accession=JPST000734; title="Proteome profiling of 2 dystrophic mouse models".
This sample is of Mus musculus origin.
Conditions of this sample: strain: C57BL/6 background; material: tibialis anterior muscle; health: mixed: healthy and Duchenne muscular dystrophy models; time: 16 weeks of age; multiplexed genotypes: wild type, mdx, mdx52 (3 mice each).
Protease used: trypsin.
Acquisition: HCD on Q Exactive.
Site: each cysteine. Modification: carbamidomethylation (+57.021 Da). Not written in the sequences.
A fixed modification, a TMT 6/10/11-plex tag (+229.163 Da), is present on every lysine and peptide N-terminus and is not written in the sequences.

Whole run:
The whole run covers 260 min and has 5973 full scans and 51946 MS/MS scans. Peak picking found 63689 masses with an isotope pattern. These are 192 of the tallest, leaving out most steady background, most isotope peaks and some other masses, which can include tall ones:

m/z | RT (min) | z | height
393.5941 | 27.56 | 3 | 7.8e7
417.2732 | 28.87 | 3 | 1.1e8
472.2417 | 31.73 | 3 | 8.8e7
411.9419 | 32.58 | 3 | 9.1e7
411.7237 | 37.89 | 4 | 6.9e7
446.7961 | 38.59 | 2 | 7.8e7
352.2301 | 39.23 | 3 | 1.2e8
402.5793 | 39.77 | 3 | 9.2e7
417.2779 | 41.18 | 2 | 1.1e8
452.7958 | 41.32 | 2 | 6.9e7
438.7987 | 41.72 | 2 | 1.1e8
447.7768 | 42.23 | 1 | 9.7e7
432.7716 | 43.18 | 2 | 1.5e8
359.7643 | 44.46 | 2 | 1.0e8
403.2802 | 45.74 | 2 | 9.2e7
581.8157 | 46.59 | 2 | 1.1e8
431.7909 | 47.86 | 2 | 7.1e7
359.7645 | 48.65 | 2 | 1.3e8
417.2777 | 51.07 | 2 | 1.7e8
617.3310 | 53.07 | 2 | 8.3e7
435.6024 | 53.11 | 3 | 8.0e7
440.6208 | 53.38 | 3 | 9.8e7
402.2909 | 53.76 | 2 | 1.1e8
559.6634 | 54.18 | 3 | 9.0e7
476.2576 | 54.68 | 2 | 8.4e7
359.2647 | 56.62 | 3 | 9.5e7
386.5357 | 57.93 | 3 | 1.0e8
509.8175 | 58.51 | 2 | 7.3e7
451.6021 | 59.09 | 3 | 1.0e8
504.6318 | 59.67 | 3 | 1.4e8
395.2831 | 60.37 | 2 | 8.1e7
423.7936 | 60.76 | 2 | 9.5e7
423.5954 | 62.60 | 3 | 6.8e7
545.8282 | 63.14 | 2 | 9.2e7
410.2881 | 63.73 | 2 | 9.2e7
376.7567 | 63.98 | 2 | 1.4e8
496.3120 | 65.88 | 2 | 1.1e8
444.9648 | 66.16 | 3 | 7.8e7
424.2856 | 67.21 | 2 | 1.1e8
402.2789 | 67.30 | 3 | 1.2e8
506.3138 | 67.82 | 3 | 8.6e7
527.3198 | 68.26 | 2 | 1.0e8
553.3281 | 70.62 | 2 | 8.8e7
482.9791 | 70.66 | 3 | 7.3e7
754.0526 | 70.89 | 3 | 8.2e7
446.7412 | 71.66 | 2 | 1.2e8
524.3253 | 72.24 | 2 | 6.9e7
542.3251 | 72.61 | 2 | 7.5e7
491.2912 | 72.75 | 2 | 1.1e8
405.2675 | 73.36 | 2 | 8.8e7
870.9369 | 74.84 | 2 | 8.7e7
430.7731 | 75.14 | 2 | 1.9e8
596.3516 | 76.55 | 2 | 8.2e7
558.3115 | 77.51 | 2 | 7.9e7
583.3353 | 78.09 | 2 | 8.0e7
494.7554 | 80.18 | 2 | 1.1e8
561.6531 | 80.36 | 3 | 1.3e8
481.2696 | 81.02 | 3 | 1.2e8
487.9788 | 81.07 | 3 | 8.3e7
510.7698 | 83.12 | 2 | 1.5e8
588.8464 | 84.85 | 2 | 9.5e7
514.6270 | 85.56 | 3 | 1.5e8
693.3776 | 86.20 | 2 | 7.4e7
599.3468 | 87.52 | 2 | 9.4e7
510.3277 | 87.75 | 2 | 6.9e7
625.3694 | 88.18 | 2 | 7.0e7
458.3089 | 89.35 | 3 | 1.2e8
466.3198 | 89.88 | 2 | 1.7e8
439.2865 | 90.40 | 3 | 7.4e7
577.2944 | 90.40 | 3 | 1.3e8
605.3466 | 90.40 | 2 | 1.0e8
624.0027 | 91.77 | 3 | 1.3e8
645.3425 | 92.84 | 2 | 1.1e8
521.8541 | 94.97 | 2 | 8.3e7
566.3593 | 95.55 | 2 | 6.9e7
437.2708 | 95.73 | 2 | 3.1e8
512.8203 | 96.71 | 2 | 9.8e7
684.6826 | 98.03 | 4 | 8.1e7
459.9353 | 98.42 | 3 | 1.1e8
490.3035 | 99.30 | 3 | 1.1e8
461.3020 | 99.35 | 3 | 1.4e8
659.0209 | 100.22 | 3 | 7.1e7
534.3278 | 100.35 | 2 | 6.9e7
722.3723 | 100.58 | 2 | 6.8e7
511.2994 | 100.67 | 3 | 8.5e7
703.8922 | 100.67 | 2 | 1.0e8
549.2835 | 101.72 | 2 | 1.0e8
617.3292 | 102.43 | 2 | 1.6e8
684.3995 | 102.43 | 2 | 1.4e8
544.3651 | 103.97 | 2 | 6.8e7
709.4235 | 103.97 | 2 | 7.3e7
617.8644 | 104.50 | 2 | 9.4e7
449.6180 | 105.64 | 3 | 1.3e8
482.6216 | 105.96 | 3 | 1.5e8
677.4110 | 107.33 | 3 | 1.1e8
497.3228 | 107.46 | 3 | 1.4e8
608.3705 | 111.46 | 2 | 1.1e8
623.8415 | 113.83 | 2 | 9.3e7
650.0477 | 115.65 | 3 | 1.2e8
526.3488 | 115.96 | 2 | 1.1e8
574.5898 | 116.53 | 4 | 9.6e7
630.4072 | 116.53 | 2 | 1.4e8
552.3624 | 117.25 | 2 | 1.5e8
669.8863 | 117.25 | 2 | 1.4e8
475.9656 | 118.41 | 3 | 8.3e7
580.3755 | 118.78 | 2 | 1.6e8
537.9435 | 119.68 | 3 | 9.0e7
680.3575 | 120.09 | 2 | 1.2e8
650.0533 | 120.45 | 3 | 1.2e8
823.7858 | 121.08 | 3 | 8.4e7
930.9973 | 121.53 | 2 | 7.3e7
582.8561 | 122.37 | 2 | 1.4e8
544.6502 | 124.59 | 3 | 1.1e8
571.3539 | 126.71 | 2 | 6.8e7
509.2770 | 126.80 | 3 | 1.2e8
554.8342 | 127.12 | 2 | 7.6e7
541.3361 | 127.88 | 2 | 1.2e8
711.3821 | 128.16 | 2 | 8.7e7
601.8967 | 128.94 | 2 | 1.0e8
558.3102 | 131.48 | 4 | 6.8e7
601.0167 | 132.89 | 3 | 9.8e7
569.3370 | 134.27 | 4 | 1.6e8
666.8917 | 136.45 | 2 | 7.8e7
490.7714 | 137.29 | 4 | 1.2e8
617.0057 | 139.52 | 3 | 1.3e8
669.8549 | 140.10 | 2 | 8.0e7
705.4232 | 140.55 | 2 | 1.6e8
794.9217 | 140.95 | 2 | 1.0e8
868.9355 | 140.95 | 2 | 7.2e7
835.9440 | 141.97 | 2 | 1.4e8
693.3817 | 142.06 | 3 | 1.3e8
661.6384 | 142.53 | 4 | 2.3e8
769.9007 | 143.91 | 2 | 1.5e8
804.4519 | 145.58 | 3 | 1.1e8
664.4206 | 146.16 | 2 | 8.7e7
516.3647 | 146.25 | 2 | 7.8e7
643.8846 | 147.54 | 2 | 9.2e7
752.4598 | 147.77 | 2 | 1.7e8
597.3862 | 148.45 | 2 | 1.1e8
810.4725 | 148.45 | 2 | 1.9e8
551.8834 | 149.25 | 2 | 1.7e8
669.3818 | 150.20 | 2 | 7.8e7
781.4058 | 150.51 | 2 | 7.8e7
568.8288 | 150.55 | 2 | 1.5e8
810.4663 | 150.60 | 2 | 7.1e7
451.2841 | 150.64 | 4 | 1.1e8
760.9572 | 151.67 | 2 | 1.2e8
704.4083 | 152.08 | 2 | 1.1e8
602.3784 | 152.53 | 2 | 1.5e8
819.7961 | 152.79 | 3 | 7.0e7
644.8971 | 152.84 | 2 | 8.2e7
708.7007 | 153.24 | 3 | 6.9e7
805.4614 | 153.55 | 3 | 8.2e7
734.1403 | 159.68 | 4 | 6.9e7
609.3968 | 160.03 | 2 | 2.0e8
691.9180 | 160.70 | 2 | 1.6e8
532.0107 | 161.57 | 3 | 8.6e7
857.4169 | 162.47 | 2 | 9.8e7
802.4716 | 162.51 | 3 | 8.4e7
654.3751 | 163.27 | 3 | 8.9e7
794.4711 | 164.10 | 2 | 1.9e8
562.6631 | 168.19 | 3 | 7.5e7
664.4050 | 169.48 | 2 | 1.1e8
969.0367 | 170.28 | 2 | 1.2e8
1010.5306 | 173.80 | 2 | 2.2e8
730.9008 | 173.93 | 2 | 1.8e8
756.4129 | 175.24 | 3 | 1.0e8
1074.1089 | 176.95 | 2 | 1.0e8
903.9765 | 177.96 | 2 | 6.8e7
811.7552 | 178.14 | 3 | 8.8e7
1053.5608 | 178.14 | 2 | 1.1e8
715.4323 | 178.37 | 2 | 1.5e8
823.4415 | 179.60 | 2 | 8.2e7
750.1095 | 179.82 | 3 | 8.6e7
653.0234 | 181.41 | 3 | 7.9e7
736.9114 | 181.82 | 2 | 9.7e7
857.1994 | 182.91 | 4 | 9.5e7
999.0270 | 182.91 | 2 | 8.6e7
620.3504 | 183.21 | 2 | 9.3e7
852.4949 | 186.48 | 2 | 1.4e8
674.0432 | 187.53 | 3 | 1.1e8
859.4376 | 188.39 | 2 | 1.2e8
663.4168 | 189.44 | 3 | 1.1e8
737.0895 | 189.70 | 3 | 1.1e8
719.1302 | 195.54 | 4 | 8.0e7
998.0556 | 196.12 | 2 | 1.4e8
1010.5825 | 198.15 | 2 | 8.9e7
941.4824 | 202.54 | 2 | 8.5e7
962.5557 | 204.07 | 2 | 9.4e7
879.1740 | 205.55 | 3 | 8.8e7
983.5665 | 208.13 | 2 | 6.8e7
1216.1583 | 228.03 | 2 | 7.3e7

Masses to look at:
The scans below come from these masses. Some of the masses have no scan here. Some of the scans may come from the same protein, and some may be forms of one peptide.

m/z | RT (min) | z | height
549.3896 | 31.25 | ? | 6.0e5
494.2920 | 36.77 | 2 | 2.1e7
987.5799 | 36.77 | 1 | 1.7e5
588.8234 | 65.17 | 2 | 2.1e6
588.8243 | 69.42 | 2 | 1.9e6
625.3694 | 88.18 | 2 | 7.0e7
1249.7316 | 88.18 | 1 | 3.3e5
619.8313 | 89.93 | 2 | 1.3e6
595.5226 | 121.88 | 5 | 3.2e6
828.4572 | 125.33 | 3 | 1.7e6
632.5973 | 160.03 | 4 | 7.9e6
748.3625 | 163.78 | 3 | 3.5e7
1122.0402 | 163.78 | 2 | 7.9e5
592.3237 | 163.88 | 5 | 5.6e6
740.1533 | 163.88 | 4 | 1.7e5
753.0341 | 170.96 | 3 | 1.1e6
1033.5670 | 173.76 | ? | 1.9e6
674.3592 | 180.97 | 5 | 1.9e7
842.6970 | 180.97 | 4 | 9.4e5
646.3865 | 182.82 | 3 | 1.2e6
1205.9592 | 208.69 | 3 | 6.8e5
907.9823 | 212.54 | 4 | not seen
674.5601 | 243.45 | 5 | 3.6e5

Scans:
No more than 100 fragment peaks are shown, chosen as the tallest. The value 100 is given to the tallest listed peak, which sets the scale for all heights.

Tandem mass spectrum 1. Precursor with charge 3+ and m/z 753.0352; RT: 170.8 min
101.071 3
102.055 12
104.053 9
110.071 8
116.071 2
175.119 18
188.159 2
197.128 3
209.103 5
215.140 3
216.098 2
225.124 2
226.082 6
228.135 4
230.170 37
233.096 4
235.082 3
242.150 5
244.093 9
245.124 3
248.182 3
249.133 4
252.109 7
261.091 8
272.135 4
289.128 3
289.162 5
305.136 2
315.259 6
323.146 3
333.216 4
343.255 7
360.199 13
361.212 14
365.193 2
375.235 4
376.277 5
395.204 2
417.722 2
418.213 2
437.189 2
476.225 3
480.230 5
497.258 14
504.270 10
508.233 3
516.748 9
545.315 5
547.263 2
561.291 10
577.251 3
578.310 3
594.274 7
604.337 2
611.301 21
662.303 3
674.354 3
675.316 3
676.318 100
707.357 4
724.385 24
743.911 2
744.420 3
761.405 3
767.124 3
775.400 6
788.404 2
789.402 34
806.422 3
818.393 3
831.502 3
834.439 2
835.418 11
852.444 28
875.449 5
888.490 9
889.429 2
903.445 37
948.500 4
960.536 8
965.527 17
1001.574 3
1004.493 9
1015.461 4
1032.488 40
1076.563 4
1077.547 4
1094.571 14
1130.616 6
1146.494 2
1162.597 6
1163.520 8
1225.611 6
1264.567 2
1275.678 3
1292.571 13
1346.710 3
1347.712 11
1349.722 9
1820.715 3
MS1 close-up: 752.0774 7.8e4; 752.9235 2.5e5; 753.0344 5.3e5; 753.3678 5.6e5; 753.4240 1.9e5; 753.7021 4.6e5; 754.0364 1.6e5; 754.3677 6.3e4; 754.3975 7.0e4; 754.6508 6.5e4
Top candidate: ME(me)GDLNEMEIQLNHANR - high
Marked peaks:
- b4, 676.32
- b7, 1032.49
- b6, 903.45
- intact tag, 230.17
- b5, 789.40
- y7, 852.44
- y6, 724.39
- y5, 611.30
- y1, 175.12
- y8, 965.53
- b1, 361.21
- y4, 497.26
- y9, 1094.57
- y3, 360.20
- b9, 1292.57
- imm E, 102.06
- y7-NH3, 835.42
- b2, 504.27
- b3, 561.29
- imm M, 104.05
- a7, 1004.49
- NE internal, 244.09
- imm H, 110.07
- b8, 1163.52
- EM internal, 261.09
- y5-NH3, 594.27
- NH internal, 252.11
- y10, 1225.61
- NE-H2O internal, 226.08
- HA internal, 209.10
- IQ internal, 242.15
- y4-NH3, 480.23
- a6, 875.45
- y2, 289.16
- y8-NH3, 948.50
- LN internal, 228.14
- y9-NH3, 1077.55
- y4++, 249.13
- a1, 333.22
- EM-CO internal, 233.10
- y2-NH3, 272.14
- y9-H2O, 1076.56
- b7-NH3, 1015.46
- y6-NH3, 707.36
- a5, 761.41
- imm Q, 101.07
- NHA internal, 323.15
- LNH internal, 365.19
- b8-NH3, 1146.49
- a9, 1264.57
- NHAN internal, 437.19
- NE-CO internal, 216.10
- y7-NH3++, 418.21

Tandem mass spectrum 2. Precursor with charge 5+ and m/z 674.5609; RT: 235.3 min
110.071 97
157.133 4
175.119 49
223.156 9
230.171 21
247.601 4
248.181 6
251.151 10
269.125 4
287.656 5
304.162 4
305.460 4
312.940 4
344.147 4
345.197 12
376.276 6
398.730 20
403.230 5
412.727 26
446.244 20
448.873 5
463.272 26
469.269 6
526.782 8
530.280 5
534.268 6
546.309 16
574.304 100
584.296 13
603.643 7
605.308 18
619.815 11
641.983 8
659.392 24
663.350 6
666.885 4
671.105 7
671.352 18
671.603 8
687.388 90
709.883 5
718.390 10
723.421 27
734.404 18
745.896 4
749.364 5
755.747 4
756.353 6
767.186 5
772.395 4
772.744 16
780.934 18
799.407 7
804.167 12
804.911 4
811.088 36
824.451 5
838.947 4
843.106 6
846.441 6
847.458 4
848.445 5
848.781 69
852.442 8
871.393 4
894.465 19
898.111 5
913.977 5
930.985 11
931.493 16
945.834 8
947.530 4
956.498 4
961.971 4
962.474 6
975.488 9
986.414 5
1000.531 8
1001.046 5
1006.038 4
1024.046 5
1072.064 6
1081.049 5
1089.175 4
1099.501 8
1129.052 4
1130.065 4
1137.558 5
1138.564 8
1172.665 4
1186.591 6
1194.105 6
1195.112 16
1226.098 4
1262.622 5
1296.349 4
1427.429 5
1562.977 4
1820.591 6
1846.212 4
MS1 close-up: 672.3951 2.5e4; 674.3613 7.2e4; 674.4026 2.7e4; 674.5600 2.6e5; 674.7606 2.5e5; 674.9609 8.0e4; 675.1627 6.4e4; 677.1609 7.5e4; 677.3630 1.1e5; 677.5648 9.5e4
Top candidate: DTQLHLDDALRGQDDLKEQLAMVER via the M+1 peak - high
Marked peaks:
- b3, 574.30
- imm H, 110.07
- b4, 687.39
- y20+++, 848.78
- y1, 175.12
- y19+++, 811.09
- y10++, 723.42
- b5++, 412.73
- a4, 659.39
- intact tag, 230.17
- b2, 446.24
- y21+++, 894.47
- y5, 605.31
- y17+++, 734.40
- y11++, 780.93
- a3, 546.31
- y18+++, 772.74
- y14++ iso1, 931.49
- b8++, 584.30
- b1, 345.20
- b9++, 619.82
- y14++, 930.99
- y6, 718.39
- LH internal, 251.15
- LH-CO internal, 223.16
- y8, 975.49
- y15-NH3++, 1000.53
- b7++, 526.78
- b6++, 469.27
- y4, 534.27
- b15++ iso1, 962.47
- y15-NH3++ iso1, 1001.05
- b5, 824.45
- y3, 403.23
- y9++, 666.89
- b15++, 961.97
- LDD internal, 344.15
- y2, 304.16
- b11-NH3++, 745.90

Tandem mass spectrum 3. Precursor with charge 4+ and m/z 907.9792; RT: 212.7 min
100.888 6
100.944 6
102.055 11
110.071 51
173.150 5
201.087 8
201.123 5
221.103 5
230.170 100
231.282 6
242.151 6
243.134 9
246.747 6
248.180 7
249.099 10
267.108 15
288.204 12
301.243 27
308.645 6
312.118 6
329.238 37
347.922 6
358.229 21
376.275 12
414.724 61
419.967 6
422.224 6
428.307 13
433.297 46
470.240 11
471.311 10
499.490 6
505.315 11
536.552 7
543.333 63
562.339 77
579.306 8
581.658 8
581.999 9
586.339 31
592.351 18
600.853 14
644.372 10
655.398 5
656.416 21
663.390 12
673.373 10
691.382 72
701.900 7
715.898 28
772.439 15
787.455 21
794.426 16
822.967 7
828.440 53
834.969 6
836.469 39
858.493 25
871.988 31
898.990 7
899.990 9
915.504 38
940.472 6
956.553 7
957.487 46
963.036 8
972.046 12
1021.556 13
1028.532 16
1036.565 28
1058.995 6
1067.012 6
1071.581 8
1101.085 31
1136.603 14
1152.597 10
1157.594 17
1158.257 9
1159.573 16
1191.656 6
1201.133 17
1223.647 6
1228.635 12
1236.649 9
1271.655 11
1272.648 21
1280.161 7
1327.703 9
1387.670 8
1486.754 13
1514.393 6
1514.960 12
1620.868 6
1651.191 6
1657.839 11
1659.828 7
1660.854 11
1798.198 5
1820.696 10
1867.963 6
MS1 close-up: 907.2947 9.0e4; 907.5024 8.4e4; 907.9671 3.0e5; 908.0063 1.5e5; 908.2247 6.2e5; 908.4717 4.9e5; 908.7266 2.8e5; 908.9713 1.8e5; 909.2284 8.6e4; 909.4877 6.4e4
Top candidate: QIDQEKSE(me)LQASLEEAEASLEHEEGK - high
Marked peaks:
- intact tag, 230.17
- y3, 562.34
- y4, 691.38
- y5++, 414.72
- y5, 828.44
- imm H, 110.07
- y2, 433.30
- y6, 957.49
- b10++, 836.47
- b12++, 915.50
- b3, 586.34
- b11++, 871.99
- b15++, 1101.09
- b8++, 715.90
- b14++, 1036.57
- b1, 358.23
- y8, 1157.59
- b17++, 1201.13
- EH internal, 267.11
- b9++, 772.44
- b6++, 600.85
- b16++, 1136.60
- y9, 1228.64
- b13++, 972.05
- y1, 376.28
- imm E, 102.06
- b19-NH3++, 1271.66
- y6-H2O++, 470.24
- EH-H2O internal, 249.10
- y4-H2O, 673.37
- b2, 471.31
- b7++, 644.37
- LE internal, 243.13
- b20-H2O++, 1327.70
- b18++, 1236.65
- EA internal, 201.09
- y8++, 579.31
- b13-H2O++, 963.04
- b19++, 1280.16
- LQ internal, 242.15
- SL internal, 201.12

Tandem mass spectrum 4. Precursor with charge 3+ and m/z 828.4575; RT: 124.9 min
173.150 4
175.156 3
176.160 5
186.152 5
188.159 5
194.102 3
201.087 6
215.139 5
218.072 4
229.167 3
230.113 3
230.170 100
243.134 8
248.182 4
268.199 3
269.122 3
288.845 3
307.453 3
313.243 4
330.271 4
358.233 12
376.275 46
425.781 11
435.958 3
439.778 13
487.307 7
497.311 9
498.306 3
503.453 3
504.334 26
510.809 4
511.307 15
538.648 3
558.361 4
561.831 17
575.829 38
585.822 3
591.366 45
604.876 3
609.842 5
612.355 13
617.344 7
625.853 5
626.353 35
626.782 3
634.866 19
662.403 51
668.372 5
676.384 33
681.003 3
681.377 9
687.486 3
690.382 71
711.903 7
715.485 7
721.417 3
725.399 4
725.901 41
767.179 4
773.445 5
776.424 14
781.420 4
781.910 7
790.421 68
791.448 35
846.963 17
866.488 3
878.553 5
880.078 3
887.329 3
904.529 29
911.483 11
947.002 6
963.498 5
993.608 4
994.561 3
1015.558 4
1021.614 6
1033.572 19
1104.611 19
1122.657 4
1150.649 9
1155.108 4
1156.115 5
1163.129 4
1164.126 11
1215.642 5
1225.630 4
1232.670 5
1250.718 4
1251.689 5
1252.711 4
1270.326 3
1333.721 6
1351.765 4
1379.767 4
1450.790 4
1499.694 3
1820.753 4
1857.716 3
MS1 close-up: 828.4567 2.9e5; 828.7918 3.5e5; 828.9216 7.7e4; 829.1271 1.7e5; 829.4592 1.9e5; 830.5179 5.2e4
Top candidate: QKYE(me)ETQAELEASQK - high
Marked peaks:
- intact tag, 230.17
- b7++, 690.38
- b9++, 790.42
- y4, 662.40
- y1, 376.28
- y3, 591.37
- b8++, 725.90
- b5++, 575.83
- b6++, 626.35
- y5, 791.45
- y6, 904.53
- y2, 504.33
- y7, 1033.57
- y8, 1104.61
- b10++, 846.96
- b4++, 511.31
- b3++, 439.78
- b1, 358.23
- b11++, 911.48
- b5, 1150.65
- b7-H2O++, 681.38
- EL internal, 243.13
- b6-H2O++, 617.34
- b9-NH3++, 781.91
- y2-NH3, 487.31
- b2, 715.49
- b4, 1021.61
- b12++, 947.00
- AE internal, 201.09
- y10, 1333.72
- b3, 878.55
- EL-CO internal, 215.14
- b6, 1251.69
- y9, 1232.67
- y9-NH3, 1215.64
- b7, 1379.77
- b8, 1450.79
- a5, 1122.66
- a7, 1351.77
- b6 iso1, 1252.71
- a4, 993.61
- y7-H2O, 1015.56
- b9-H2O++, 781.42
- TQ internal, 230.11
- a2, 687.49

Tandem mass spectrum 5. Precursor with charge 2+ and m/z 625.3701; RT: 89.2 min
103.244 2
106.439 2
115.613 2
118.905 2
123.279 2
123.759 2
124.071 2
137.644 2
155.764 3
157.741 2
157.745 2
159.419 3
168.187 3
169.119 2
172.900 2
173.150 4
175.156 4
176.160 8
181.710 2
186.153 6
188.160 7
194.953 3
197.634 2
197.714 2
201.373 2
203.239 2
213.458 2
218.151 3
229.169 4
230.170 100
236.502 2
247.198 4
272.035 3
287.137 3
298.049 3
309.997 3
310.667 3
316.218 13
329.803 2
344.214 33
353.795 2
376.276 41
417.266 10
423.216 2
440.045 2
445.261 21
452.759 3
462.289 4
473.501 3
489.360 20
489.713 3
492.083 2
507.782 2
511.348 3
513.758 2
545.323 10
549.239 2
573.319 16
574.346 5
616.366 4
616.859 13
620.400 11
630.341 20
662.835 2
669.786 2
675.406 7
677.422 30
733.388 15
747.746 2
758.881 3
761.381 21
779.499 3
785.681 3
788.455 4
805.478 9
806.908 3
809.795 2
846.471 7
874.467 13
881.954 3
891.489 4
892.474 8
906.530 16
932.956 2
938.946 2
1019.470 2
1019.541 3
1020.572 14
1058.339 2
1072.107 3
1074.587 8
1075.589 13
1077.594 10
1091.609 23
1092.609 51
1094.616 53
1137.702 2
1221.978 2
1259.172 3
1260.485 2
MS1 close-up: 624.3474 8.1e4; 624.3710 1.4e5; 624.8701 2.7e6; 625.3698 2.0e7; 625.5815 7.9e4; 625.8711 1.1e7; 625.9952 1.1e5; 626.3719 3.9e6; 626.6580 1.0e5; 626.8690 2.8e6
Top candidate: NTQGMLK - very high
Marked peaks:
- intact tag, 230.17
- y1, 376.28
- b1, 344.21
- y4, 677.42
- b2, 445.26
- b5, 761.38
- y2, 489.36
- b4, 630.34
- y6, 906.53
- b3, 573.32
- a5, 733.39
- a1, 316.22
- precursor-NH3++, 616.86
- b6, 874.47
- y3, 620.40
- a2, 417.27
- a3, 545.32
- y5, 805.48
- a6, 846.47
- y5-NH3, 788.46
- precursor-H2O++, 616.37
- TQG internal, 287.14

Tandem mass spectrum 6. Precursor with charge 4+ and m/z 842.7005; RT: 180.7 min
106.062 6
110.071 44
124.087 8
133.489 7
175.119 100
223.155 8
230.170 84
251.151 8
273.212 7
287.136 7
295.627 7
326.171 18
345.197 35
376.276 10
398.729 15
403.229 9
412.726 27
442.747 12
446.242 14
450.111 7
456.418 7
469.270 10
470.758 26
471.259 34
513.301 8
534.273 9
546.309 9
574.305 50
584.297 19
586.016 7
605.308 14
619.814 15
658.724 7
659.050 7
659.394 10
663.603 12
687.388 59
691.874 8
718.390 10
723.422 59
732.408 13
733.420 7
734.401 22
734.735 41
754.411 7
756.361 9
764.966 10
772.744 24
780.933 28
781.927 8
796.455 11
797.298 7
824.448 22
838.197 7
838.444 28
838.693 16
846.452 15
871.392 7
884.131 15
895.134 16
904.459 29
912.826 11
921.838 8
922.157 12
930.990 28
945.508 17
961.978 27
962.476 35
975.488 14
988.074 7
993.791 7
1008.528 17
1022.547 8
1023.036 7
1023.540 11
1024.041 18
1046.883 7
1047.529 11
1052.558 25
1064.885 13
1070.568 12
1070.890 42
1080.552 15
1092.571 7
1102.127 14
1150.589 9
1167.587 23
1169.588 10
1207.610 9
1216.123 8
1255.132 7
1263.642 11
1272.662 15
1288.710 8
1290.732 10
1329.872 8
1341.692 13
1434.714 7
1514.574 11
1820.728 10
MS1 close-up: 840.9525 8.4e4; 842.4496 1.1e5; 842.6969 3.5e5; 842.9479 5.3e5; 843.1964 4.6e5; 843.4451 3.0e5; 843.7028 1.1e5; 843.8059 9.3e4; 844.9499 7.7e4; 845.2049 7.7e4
Top candidate: DTQLHLDDALRGQDDLKEQLAMVER - very high
Marked peaks:
- y1, 175.12
- intact tag, 230.17
- y10++, 723.42
- b4, 687.39
- b3, 574.31
- imm H, 110.07
- y17+++ iso1, 734.74
- b15++ iso1, 962.48
- b1, 345.20
- b14++, 904.46
- y14++, 930.99
- y12++, 838.44
- y11++, 780.93
- b5++, 412.73
- b15++, 961.98
- b7, 1052.56
- y18+++, 772.74
- b8, 1167.59
- y17+++, 734.40
- b5, 824.45
- b8++, 584.30
- b21+++, 945.51
- y24+++, 1008.53
- y7, 846.45
- y20++, 1272.66
- b9++, 619.81
- b19+++, 884.13
- y5, 605.31
- b2, 446.24
- y8, 975.49
- b20+++ iso1, 922.16
- a5, 796.46
- y6, 718.39
- b6++, 469.27
- a4, 659.39
- y19-NH3++, 1207.61
- y4, 534.27
- y3, 403.23
- a3, 546.31
- y19++, 1216.12
- LH internal, 251.15
- b20+++, 921.84
- LH-CO internal, 223.16
- y2-NH3, 287.14
- precursor-H2O++++, 838.20
- b11++, 754.41

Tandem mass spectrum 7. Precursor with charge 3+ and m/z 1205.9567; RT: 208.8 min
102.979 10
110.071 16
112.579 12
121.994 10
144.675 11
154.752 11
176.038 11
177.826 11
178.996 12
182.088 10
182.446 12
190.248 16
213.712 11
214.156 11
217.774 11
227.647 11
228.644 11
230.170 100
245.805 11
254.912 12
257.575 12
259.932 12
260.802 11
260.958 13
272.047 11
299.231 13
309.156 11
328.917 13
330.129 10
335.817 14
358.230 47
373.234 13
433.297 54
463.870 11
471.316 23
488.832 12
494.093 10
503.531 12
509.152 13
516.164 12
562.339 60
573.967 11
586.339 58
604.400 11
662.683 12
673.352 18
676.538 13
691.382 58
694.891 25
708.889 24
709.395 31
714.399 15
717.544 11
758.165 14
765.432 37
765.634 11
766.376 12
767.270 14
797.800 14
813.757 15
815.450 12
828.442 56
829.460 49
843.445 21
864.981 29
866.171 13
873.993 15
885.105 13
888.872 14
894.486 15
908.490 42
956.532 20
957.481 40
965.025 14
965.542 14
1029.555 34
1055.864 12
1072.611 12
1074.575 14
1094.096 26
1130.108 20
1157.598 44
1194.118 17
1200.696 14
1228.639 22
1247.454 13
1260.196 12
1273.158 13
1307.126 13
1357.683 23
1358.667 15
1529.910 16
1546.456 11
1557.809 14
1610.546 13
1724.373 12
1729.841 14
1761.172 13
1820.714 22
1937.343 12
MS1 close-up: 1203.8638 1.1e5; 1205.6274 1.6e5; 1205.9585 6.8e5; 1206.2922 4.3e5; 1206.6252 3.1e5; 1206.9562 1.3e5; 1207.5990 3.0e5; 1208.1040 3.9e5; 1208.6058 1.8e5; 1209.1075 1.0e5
Top candidate: QIDQEKSELQASLEEAEASLEHEEGK via the M+1 peak - high
Marked peaks:
- intact tag, 230.17
- y3, 562.34
- b3, 586.34
- y4, 691.38
- y5, 828.44
- y2, 433.30
- b10++, 829.46
- b1, 358.23
- y8, 1157.60
- b12++, 908.49
- y6, 957.48
- b9++, 765.43
- b14++, 1029.56
- b8++ iso1, 709.40
- b11++, 864.98
- b15++, 1094.10
- b8++, 708.89
- b2, 471.32
- y10, 1357.68
- y9, 1228.64
- b5, 843.45
- b13-NH3++, 956.53
- b17++, 1194.12
- imm H, 110.07
- b4, 714.40
- y10 iso1, 1358.67
- b6, 1200.70
- b13++ iso1, 965.54
- b13++, 965.03
- b19++, 1273.16
- a5, 815.45
- EEA internal, 330.13

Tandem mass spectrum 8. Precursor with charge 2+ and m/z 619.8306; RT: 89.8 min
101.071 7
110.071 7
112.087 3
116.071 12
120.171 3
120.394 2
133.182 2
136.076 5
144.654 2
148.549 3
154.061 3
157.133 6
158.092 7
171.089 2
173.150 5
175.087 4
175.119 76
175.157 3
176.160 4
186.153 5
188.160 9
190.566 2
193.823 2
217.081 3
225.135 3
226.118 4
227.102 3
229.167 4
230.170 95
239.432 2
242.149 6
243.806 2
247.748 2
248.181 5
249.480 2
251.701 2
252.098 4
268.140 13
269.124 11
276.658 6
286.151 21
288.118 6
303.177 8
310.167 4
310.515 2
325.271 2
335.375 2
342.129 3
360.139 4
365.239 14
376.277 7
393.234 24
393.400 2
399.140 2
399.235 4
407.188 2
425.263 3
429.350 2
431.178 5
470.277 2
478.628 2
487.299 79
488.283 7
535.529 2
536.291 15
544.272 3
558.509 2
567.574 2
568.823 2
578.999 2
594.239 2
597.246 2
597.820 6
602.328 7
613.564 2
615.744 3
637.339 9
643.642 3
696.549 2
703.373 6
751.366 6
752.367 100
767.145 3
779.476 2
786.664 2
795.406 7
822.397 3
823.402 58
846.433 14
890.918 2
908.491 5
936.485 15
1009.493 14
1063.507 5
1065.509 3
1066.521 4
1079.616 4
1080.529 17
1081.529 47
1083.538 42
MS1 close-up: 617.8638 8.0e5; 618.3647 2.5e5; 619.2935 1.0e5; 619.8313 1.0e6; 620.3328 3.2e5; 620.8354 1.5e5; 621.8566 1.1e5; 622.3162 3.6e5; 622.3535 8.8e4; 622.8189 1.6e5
Top candidate: YE(me)TDAIQR - high
Marked peaks:
- b4, 752.37
- intact tag, 230.17
- y4, 487.30
- y1, 175.12
- b5, 823.40
- b1, 393.23
- y2-NH3, 286.15
- b2, 536.29
- b6, 936.49
- a1, 365.24
- y7, 846.43
- b3, 637.34
- y2, 303.18
- imm Q, 101.07
- a5, 795.41
- y1-NH3, 158.09
- y5, 602.33
- TDA internal, 288.12
- IQ internal, 242.15
- y6, 703.37
- E(me)TDA internal, 431.18
- a6, 908.49
- imm Y, 136.08
- E(me)TD internal, 360.14
- y3-NH3, 399.24
- TD internal, 217.08
- imm R-NH3, 112.09
- E(me)TD-H2O internal, 342.13
- y4-NH3, 470.28

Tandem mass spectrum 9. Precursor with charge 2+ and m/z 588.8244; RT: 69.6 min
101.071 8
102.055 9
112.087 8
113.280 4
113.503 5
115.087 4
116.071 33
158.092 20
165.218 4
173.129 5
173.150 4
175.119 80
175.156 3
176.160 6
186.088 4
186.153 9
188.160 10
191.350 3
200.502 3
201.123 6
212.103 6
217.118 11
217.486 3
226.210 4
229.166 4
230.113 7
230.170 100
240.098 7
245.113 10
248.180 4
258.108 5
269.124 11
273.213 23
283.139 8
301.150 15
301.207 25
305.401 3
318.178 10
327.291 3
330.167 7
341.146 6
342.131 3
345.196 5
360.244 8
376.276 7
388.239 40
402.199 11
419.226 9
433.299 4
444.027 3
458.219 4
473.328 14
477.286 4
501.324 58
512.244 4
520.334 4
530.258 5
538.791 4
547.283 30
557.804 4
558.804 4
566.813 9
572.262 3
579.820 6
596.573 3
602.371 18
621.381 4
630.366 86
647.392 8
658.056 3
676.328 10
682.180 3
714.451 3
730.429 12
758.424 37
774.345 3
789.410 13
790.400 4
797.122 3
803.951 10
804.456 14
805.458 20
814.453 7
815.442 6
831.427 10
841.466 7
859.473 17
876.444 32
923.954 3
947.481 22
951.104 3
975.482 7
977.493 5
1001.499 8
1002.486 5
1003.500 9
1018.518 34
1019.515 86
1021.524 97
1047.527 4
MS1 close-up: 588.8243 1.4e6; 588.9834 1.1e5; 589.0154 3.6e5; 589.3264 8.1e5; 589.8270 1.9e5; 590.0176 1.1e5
Top candidate: ASLEQTE(me)R - high
Marked peaks:
- intact tag, 230.17
- b4, 630.37
- y1, 175.12
- b3, 501.32
- b2, 388.24
- b5, 758.42
- y7, 876.44
- y4, 547.28
- b1, 301.21
- a1, 273.21
- y1-NH3, 158.09
- a4, 602.37
- b6, 859.47
- y2-NH3, 301.15
- a3, 473.33
- y6, 789.41
- a5, 730.43
- TE(me)-CO internal, 217.12
- y3-NH3, 402.20
- TE(me) internal, 245.11
- y5, 676.33
- y2, 318.18
- imm E, 102.06
- y3, 419.23
- imm Q, 101.07
- imm R-NH3, 112.09
- a2, 360.24
- SLE internal, 330.17
- QT internal, 230.11
- b6-H2O, 841.47
- EQ-H2O internal, 240.10
- precursor-H2O++, 579.82
- QT-H2O internal, 212.10
- SL internal, 201.12
- EQ internal, 258.11
- y4-NH3, 530.26
- SL-CO internal, 173.13
- SLEQ internal, 458.22
- y6 iso1, 790.40

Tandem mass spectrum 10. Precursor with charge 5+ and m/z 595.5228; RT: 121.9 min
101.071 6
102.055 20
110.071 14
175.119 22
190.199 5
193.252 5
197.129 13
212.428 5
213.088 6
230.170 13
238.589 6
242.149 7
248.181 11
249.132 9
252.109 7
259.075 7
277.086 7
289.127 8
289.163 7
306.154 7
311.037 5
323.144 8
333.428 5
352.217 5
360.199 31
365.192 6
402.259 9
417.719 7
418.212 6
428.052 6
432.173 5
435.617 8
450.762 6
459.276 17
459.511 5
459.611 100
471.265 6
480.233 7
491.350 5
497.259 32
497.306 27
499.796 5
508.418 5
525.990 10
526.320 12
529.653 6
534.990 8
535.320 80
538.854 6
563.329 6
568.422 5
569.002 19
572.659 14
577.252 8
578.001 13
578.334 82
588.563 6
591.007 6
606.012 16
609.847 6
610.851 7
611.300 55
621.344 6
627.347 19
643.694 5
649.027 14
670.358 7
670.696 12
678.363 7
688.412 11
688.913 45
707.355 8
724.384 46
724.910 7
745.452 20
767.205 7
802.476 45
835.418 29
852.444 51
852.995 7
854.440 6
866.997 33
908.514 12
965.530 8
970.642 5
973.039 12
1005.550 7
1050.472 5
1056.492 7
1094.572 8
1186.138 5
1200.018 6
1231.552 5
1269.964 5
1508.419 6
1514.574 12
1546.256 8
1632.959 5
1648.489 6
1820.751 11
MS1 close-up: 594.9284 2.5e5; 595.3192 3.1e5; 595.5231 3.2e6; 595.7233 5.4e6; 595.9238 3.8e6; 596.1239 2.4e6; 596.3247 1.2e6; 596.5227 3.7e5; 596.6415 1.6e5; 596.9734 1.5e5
Against scan 1, the neutral mass is about 716.49 Da heavier. The peaks in common include that scan's y3, y4, y4++, y5, y6, y7, y8 and y9.
Top candidate: KKMEGDLNEM(ox)EIQLNHANR - very high
Marked peaks:
- b6+++, 459.61
- b9+++, 578.33
- b8+++, 535.32
- y5, 611.30
- y7, 852.44
- y6, 724.38
- b6++, 688.91
- b8++, 802.48
- b9++, 867.00
- y4, 497.26
- y3, 360.20
- y7-NH3, 835.42
- b7+++, 497.31
- y1, 175.12
- b7++, 745.45
- imm E, 102.06
- b10+++, 627.35
- imm H, 110.07
- intact tag, 230.17
- b11+++ iso1, 670.70
- y4++, 249.13
- b4+++, 402.26
- NHA internal, 323.14
- y9, 1094.57
- y8, 965.53
- y6-NH3, 707.36
- y4-NH3, 480.23
- y2, 289.16
- EM(ox) internal, 277.09
- EM(ox)-H2O internal, 259.08
- NH internal, 252.11
- IQ internal, 242.15
- b11+++, 670.36
- y5++, 306.15
- y7-NH3++, 418.21
- imm Q, 101.07
- LNH internal, 365.19

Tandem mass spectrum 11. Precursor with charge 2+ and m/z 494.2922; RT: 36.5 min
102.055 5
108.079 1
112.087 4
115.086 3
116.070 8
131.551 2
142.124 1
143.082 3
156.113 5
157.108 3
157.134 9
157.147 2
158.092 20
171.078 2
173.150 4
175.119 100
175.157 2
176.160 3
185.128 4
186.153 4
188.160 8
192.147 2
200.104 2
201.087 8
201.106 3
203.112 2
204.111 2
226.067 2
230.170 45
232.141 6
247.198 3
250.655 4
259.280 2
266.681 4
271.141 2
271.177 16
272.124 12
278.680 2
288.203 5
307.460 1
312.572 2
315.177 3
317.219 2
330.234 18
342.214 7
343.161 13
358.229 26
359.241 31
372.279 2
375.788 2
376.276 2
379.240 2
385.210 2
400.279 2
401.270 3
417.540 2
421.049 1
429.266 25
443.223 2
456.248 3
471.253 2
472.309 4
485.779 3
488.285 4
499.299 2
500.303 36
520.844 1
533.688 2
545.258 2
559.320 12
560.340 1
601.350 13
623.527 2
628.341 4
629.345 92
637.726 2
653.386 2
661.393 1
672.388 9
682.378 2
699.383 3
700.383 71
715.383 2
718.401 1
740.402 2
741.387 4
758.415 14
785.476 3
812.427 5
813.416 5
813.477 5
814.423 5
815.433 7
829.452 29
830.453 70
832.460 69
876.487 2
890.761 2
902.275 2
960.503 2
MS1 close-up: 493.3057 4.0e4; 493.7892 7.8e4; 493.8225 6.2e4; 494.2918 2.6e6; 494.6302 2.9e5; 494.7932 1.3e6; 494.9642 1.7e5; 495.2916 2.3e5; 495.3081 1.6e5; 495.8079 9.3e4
Top candidate: QAAEAIR - very high
Marked peaks:
- y1, 175.12
- b4, 629.35
- b5, 700.38
- intact tag, 230.17
- b3, 500.30
- y3, 359.24
- b1, 358.23
- b2, 429.27
- y1-NH3, 158.09
- a1, 330.23
- y2-NH3, 271.18
- AAEA internal, 343.16
- a4, 601.35
- AAE internal, 272.12
- y5, 559.32
- a5, 672.39
- AI-CO internal, 157.13
- AE internal, 201.09
- y3-NH3, 342.21
- imm E, 102.06
- y2, 288.20
- imm R-NH3, 112.09
- AI internal, 185.13
- a3, 472.31
- y4, 488.29
- AA internal, 143.08
- AA-CO internal, 115.09
- precursor-NH3++, 485.78
- y1-H2O, 157.11
- a2, 401.27
- b5-H2O, 682.38
- y4-NH3, 471.25
- AEAI internal, 385.21

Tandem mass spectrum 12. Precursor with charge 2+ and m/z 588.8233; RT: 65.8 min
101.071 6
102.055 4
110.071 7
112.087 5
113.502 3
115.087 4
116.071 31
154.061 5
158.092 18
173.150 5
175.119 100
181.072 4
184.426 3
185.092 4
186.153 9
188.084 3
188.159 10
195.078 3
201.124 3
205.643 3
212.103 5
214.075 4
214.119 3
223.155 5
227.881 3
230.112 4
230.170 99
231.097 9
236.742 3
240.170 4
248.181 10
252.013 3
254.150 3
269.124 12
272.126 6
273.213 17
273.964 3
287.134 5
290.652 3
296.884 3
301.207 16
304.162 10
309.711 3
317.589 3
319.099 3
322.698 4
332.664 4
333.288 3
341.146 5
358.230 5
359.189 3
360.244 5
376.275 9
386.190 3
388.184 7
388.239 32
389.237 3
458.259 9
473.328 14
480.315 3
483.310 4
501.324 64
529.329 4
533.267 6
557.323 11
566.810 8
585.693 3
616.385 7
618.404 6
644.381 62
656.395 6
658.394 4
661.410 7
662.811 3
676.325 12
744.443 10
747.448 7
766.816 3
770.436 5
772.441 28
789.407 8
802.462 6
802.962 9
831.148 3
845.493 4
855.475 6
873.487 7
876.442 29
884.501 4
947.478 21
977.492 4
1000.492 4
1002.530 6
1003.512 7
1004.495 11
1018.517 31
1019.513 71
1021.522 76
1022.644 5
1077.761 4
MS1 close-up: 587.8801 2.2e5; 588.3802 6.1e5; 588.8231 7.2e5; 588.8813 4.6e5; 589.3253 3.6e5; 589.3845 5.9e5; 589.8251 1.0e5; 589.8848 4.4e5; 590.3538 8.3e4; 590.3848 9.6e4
Same precursor as scan 9, but 4 min earlier. A modification may sit on another residue here, which would move the fragments between the two sites. Recurring here: scan 9's b1, b2, b3, y1, y5, y6 and y7.
Top candidate: ASLE(me)QTER - high
Marked peaks:
- y1, 175.12
- intact tag, 230.17
- b3, 501.32
- b4, 644.38
- b2, 388.24
- y7, 876.44
- b5, 772.44
- y1-NH3, 158.09
- a1, 273.21
- b1, 301.21
- a3, 473.33
- y5, 676.33
- y2, 304.16
- a5, 744.44
- y6, 789.41
- b6, 873.49
- y3-NH3, 388.18
- a4, 616.39
- y4, 533.27
- imm Q, 101.07
- b6-H2O, 855.48
- b7, 1002.53
- y2-NH3, 287.13
- imm R-NH3, 112.09
- a2, 360.24
- b3-H2O, 483.31
- a6, 845.49
- imm E, 102.06
- b2 iso1, 389.24

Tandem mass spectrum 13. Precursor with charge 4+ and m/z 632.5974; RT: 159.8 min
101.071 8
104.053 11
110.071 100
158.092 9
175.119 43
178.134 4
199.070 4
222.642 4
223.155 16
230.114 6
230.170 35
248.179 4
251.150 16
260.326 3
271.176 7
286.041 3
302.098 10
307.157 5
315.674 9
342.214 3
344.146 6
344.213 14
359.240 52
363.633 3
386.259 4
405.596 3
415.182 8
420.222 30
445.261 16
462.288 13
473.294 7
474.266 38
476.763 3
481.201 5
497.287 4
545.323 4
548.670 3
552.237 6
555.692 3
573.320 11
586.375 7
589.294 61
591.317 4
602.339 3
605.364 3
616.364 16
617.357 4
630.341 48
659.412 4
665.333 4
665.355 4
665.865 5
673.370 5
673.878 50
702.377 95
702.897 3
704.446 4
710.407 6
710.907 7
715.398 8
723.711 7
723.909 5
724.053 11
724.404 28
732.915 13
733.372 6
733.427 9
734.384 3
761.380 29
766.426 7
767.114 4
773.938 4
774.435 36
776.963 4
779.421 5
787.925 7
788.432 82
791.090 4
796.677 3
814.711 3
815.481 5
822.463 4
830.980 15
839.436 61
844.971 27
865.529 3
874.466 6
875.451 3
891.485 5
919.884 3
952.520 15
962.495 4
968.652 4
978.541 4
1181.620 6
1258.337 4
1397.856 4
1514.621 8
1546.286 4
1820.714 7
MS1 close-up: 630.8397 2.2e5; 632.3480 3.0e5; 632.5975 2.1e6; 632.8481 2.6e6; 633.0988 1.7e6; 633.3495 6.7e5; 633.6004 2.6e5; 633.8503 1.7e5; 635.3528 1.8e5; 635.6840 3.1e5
Relative to scan 5, this peptide measures about 1277.63 Da heavier. Shared peaks include that scan's b1, b2, b3, b4, b5 and b6.
Top candidate: NTQGMLKDTQLHLDDALR - very high
Marked peaks:
- imm H, 110.07
- y6, 702.38
- b10++, 788.43
- y5, 589.29
- y7, 839.44
- y3, 359.24
- b8++, 673.88
- b4, 630.34
- y1, 175.12
- y4, 474.27
- intact tag, 230.17
- y7++, 420.22
- b5, 761.38
- b9++, 724.40
- b11++, 844.97
- b7++, 616.36
- LH-CO internal, 223.16
- LH internal, 251.15
- b2, 445.26
- y8, 952.52
- b1, 344.21
- imm M, 104.05
- b3, 573.32
- b15+++ iso1, 724.05
- DDA internal, 302.10
- y1-NH3, 158.09
- imm Q, 101.07
- b9-H2O++, 715.40
- LDDA internal, 415.18
- y2-NH3, 271.18
- KD internal, 473.29
- b15+++, 723.71
- LKD internal, 586.38
- b6, 874.47
- TQ internal, 230.11
- LDD internal, 344.15
- y10, 1181.62
- b10-H2O++, 779.42
- HLDD internal, 481.20
- y10++, 591.32
- GMLK internal, 659.41
- a3, 545.32
- y3-NH3, 342.21
- a4, 602.34
- y8++, 476.76

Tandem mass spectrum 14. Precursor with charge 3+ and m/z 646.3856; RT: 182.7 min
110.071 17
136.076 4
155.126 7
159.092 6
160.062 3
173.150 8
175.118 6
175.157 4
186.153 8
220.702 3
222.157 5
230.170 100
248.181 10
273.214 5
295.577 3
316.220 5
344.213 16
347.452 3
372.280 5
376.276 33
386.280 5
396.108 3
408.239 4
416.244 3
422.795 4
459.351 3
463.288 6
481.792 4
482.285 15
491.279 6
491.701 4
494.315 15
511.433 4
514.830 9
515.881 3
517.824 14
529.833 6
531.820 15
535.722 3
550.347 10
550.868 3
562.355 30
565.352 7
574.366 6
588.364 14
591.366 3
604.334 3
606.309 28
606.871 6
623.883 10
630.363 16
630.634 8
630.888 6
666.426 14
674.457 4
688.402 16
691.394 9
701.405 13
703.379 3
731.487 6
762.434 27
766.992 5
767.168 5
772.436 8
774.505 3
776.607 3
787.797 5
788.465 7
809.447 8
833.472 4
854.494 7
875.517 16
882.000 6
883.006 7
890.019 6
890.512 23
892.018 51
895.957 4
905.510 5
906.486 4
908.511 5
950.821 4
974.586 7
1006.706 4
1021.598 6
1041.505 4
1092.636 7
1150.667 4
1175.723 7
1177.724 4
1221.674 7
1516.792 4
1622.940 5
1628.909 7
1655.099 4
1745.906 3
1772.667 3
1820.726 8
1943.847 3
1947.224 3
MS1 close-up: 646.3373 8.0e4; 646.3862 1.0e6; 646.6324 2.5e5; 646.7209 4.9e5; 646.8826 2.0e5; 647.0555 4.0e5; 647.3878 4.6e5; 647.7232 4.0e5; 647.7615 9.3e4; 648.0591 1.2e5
Top candidate: NFDKVLAEWK - very high
Marked peaks:
- intact tag, 230.17
- y1, 376.28
- y2, 562.36
- b3, 606.31
- y4, 762.43
- y5, 875.52
- b1, 344.21
- b8++, 688.40
- b5++, 531.82
- b4++, 482.29
- b6++, 588.36
- y7++, 666.43
- b7++, 623.88
- y3, 691.39
- b9-H2O++, 772.44
- y6, 974.59
- y9-H2O++, 788.47
- b6, 1175.72
- a2, 463.29
- b2, 491.28
- imm W, 159.09
- a1, 316.22

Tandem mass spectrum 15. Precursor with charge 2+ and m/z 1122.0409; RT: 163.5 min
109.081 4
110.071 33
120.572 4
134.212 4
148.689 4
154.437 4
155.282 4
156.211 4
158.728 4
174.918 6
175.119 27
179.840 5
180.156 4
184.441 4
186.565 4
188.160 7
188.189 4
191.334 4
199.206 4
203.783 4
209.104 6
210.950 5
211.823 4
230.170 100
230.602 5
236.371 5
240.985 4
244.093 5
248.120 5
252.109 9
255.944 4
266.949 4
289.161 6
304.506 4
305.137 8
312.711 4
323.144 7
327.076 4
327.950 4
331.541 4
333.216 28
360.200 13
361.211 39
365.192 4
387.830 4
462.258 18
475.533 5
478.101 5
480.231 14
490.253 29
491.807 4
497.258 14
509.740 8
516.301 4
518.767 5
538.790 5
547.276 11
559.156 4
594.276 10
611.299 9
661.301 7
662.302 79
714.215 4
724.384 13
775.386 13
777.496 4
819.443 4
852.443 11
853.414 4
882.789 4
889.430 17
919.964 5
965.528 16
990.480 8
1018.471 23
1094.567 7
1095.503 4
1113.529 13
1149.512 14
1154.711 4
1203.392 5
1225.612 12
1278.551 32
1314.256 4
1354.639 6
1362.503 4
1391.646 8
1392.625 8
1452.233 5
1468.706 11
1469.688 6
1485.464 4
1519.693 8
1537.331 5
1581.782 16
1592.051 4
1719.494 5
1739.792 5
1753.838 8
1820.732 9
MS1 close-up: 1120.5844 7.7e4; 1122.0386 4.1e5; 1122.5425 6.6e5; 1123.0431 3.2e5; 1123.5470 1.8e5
Relative to scan 1, the neutral mass is about 14.02 Da lighter. The peaks in common include scan 1's y3, y4, y5, y6, y7, y8, y9 and y10. Shifted by that mass: scan 1's b2 to 490.25, b3 to 547.28, b4 to 662.30, b5 to 775.39, b6 to 889.43.
Top candidate: MEGDLNEMEIQLNHANR - very high
Marked peaks:
- intact tag, 230.17
- b4, 662.30
- b1, 361.21
- imm H, 110.07
- b9, 1278.55
- b2, 490.25
- a1, 333.22
- y1, 175.12
- b7, 1018.47
- a2, 462.26
- b6, 889.43
- y13, 1581.78
- y8, 965.53
- b8, 1149.51
- y4, 497.26
- y4-NH3, 480.23
- b5, 775.39
- y6, 724.38
- precursor-NH3++, 1113.53
- y3, 360.20
- y10, 1225.61
- y12, 1468.71
- b3, 547.28
- y7, 852.44
- y5-NH3, 594.28
- y5, 611.30
- NH internal, 252.11
- a7, 990.48
- b11, 1519.69
- b10, 1391.65
- y15, 1753.84
- NHA internal, 323.14
- y9, 1094.57
- y12 iso1, 1469.69
- y2, 289.16
- HA internal, 209.10
- NE internal, 244.09
- LNH internal, 365.19

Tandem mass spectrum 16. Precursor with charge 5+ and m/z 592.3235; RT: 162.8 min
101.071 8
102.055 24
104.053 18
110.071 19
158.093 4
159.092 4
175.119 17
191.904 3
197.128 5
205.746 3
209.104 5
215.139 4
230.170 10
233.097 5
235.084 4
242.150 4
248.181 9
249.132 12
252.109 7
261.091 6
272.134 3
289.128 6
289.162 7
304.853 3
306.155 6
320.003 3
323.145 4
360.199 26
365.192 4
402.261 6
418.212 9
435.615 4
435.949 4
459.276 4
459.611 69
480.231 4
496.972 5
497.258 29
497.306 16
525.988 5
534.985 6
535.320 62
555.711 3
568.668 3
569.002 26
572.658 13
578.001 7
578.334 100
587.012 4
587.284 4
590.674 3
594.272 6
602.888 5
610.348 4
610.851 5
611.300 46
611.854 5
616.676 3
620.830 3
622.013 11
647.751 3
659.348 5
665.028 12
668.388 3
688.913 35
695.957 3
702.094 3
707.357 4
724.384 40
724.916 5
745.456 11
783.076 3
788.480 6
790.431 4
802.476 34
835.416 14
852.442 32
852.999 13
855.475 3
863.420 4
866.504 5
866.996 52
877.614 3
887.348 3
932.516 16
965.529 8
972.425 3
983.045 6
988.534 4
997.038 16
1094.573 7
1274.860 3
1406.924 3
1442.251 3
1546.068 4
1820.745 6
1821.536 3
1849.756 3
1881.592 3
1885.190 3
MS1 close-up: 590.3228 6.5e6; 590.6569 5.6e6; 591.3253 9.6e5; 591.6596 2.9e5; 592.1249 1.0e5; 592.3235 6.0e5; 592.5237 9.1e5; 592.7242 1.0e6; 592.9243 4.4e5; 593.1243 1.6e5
Compared with scan 10, this peptide measures about 16.00 Da lighter. The peaks in common include that scan's y4, y4++, y5, y5++, y6, y7, y8 and y9. Shifted by that mass, divided by the ion's charge: scan 10's b10+++ to 622.01, b11+++ to 665.03.
Top candidate: KKMEGDLNEMEIQLNHANR - very high
Marked peaks:
- b9+++, 578.33
- b6+++, 459.61
- b8+++, 535.32
- b9++, 867.00
- y5, 611.30
- y6, 724.38
- b6++, 688.91
- b8++, 802.48
- y7, 852.44
- y4, 497.26
- y3, 360.20
- imm E, 102.06
- imm H, 110.07
- imm M, 104.05
- y1, 175.12
- b7+++, 497.31
- b11++, 997.04
- b10++, 932.52
- y7-NH3, 835.42
- b11+++, 665.03
- y4++, 249.13
- b10+++, 622.01
- b7++, 745.46
- intact tag, 230.17
- y7-NH3++, 418.21
- imm Q, 101.07
- y8, 965.53
- y2, 289.16
- NH internal, 252.11
- y9, 1094.57
- b4+++, 402.26
- y5++, 306.16
- y5-NH3, 594.27
- ME internal, 261.09
- ME-CO internal, 233.10
- HA internal, 209.10
- b4++, 602.89
- y6-NH3, 707.36
- y4-NH3, 480.23
- b11-NH3++, 988.53
- LNH internal, 365.19
- NHA internal, 323.15
- IQ internal, 242.15
- y1-NH3, 158.09
- y2-NH3, 272.13

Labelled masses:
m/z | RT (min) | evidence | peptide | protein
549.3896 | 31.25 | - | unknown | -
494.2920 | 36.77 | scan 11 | QAAEAIR | Myh4
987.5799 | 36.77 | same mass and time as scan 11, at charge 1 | QAAEAIR | Myh4
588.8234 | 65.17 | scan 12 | ASLE(me)QTER | Myh4
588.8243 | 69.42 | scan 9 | ASLEQTE(me)R | Myh4
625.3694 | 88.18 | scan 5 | NTQGMLK | Myh4
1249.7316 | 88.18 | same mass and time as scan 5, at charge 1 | NTQGMLK | Myh4
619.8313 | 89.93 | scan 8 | YE(me)TDAIQR | Myh4 (or a close relative)
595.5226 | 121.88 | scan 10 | KKMEGDLNEM(ox)EIQLNHANR | Myh4 (or a close relative)
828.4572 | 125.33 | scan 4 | QKYE(me)ETQAELEASQK | Myh4
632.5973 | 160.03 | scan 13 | NTQGMLKDTQLHLDDALR | Myh4
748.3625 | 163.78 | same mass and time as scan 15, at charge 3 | MEGDLNEMEIQLNHANR | Myh4 (or a close relative)
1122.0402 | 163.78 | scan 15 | MEGDLNEMEIQLNHANR | Myh4 (or a close relative)
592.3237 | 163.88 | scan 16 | KKMEGDLNEMEIQLNHANR | Myh4 (or a close relative)
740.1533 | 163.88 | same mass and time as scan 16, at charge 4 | KKMEGDLNEMEIQLNHANR | Myh4 (or a close relative)
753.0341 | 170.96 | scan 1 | ME(me)GDLNEMEIQLNHANR | Myh4 (or a close relative)
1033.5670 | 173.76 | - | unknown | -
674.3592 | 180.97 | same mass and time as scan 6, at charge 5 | DTQLHLDDALRGQDDLKEQLAMVER | Myh4
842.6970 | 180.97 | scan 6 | DTQLHLDDALRGQDDLKEQLAMVER | Myh4
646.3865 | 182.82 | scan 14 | NFDKVLAEWK | Myh4 (or a close relative)
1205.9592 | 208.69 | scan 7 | QIDQEKSELQASLEEAEASLEHEEGK via the M+1 peak | Myh4
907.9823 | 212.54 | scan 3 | QIDQEKSE(me)LQASLEEAEASLEHEEGK | Myh4
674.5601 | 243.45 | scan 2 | DTQLHLDDALRGQDDLKEQLAMVER via the M+1 peak | Myh4

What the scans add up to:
- Scans 1, 2, 3, 4, 5, 6, 7, 8, 9, 10, 11, 12, 13, 14, 15 and 16: 11 peptides of Myosin-4 (Myh4, Q5SX39). These scans cover residues 1379-1386, 1452-1476, 1536-1561, 1620-1645, 1649-1680 and 1694-1701 of its 1939 residues. 4 of the peptides could also come from a close relative.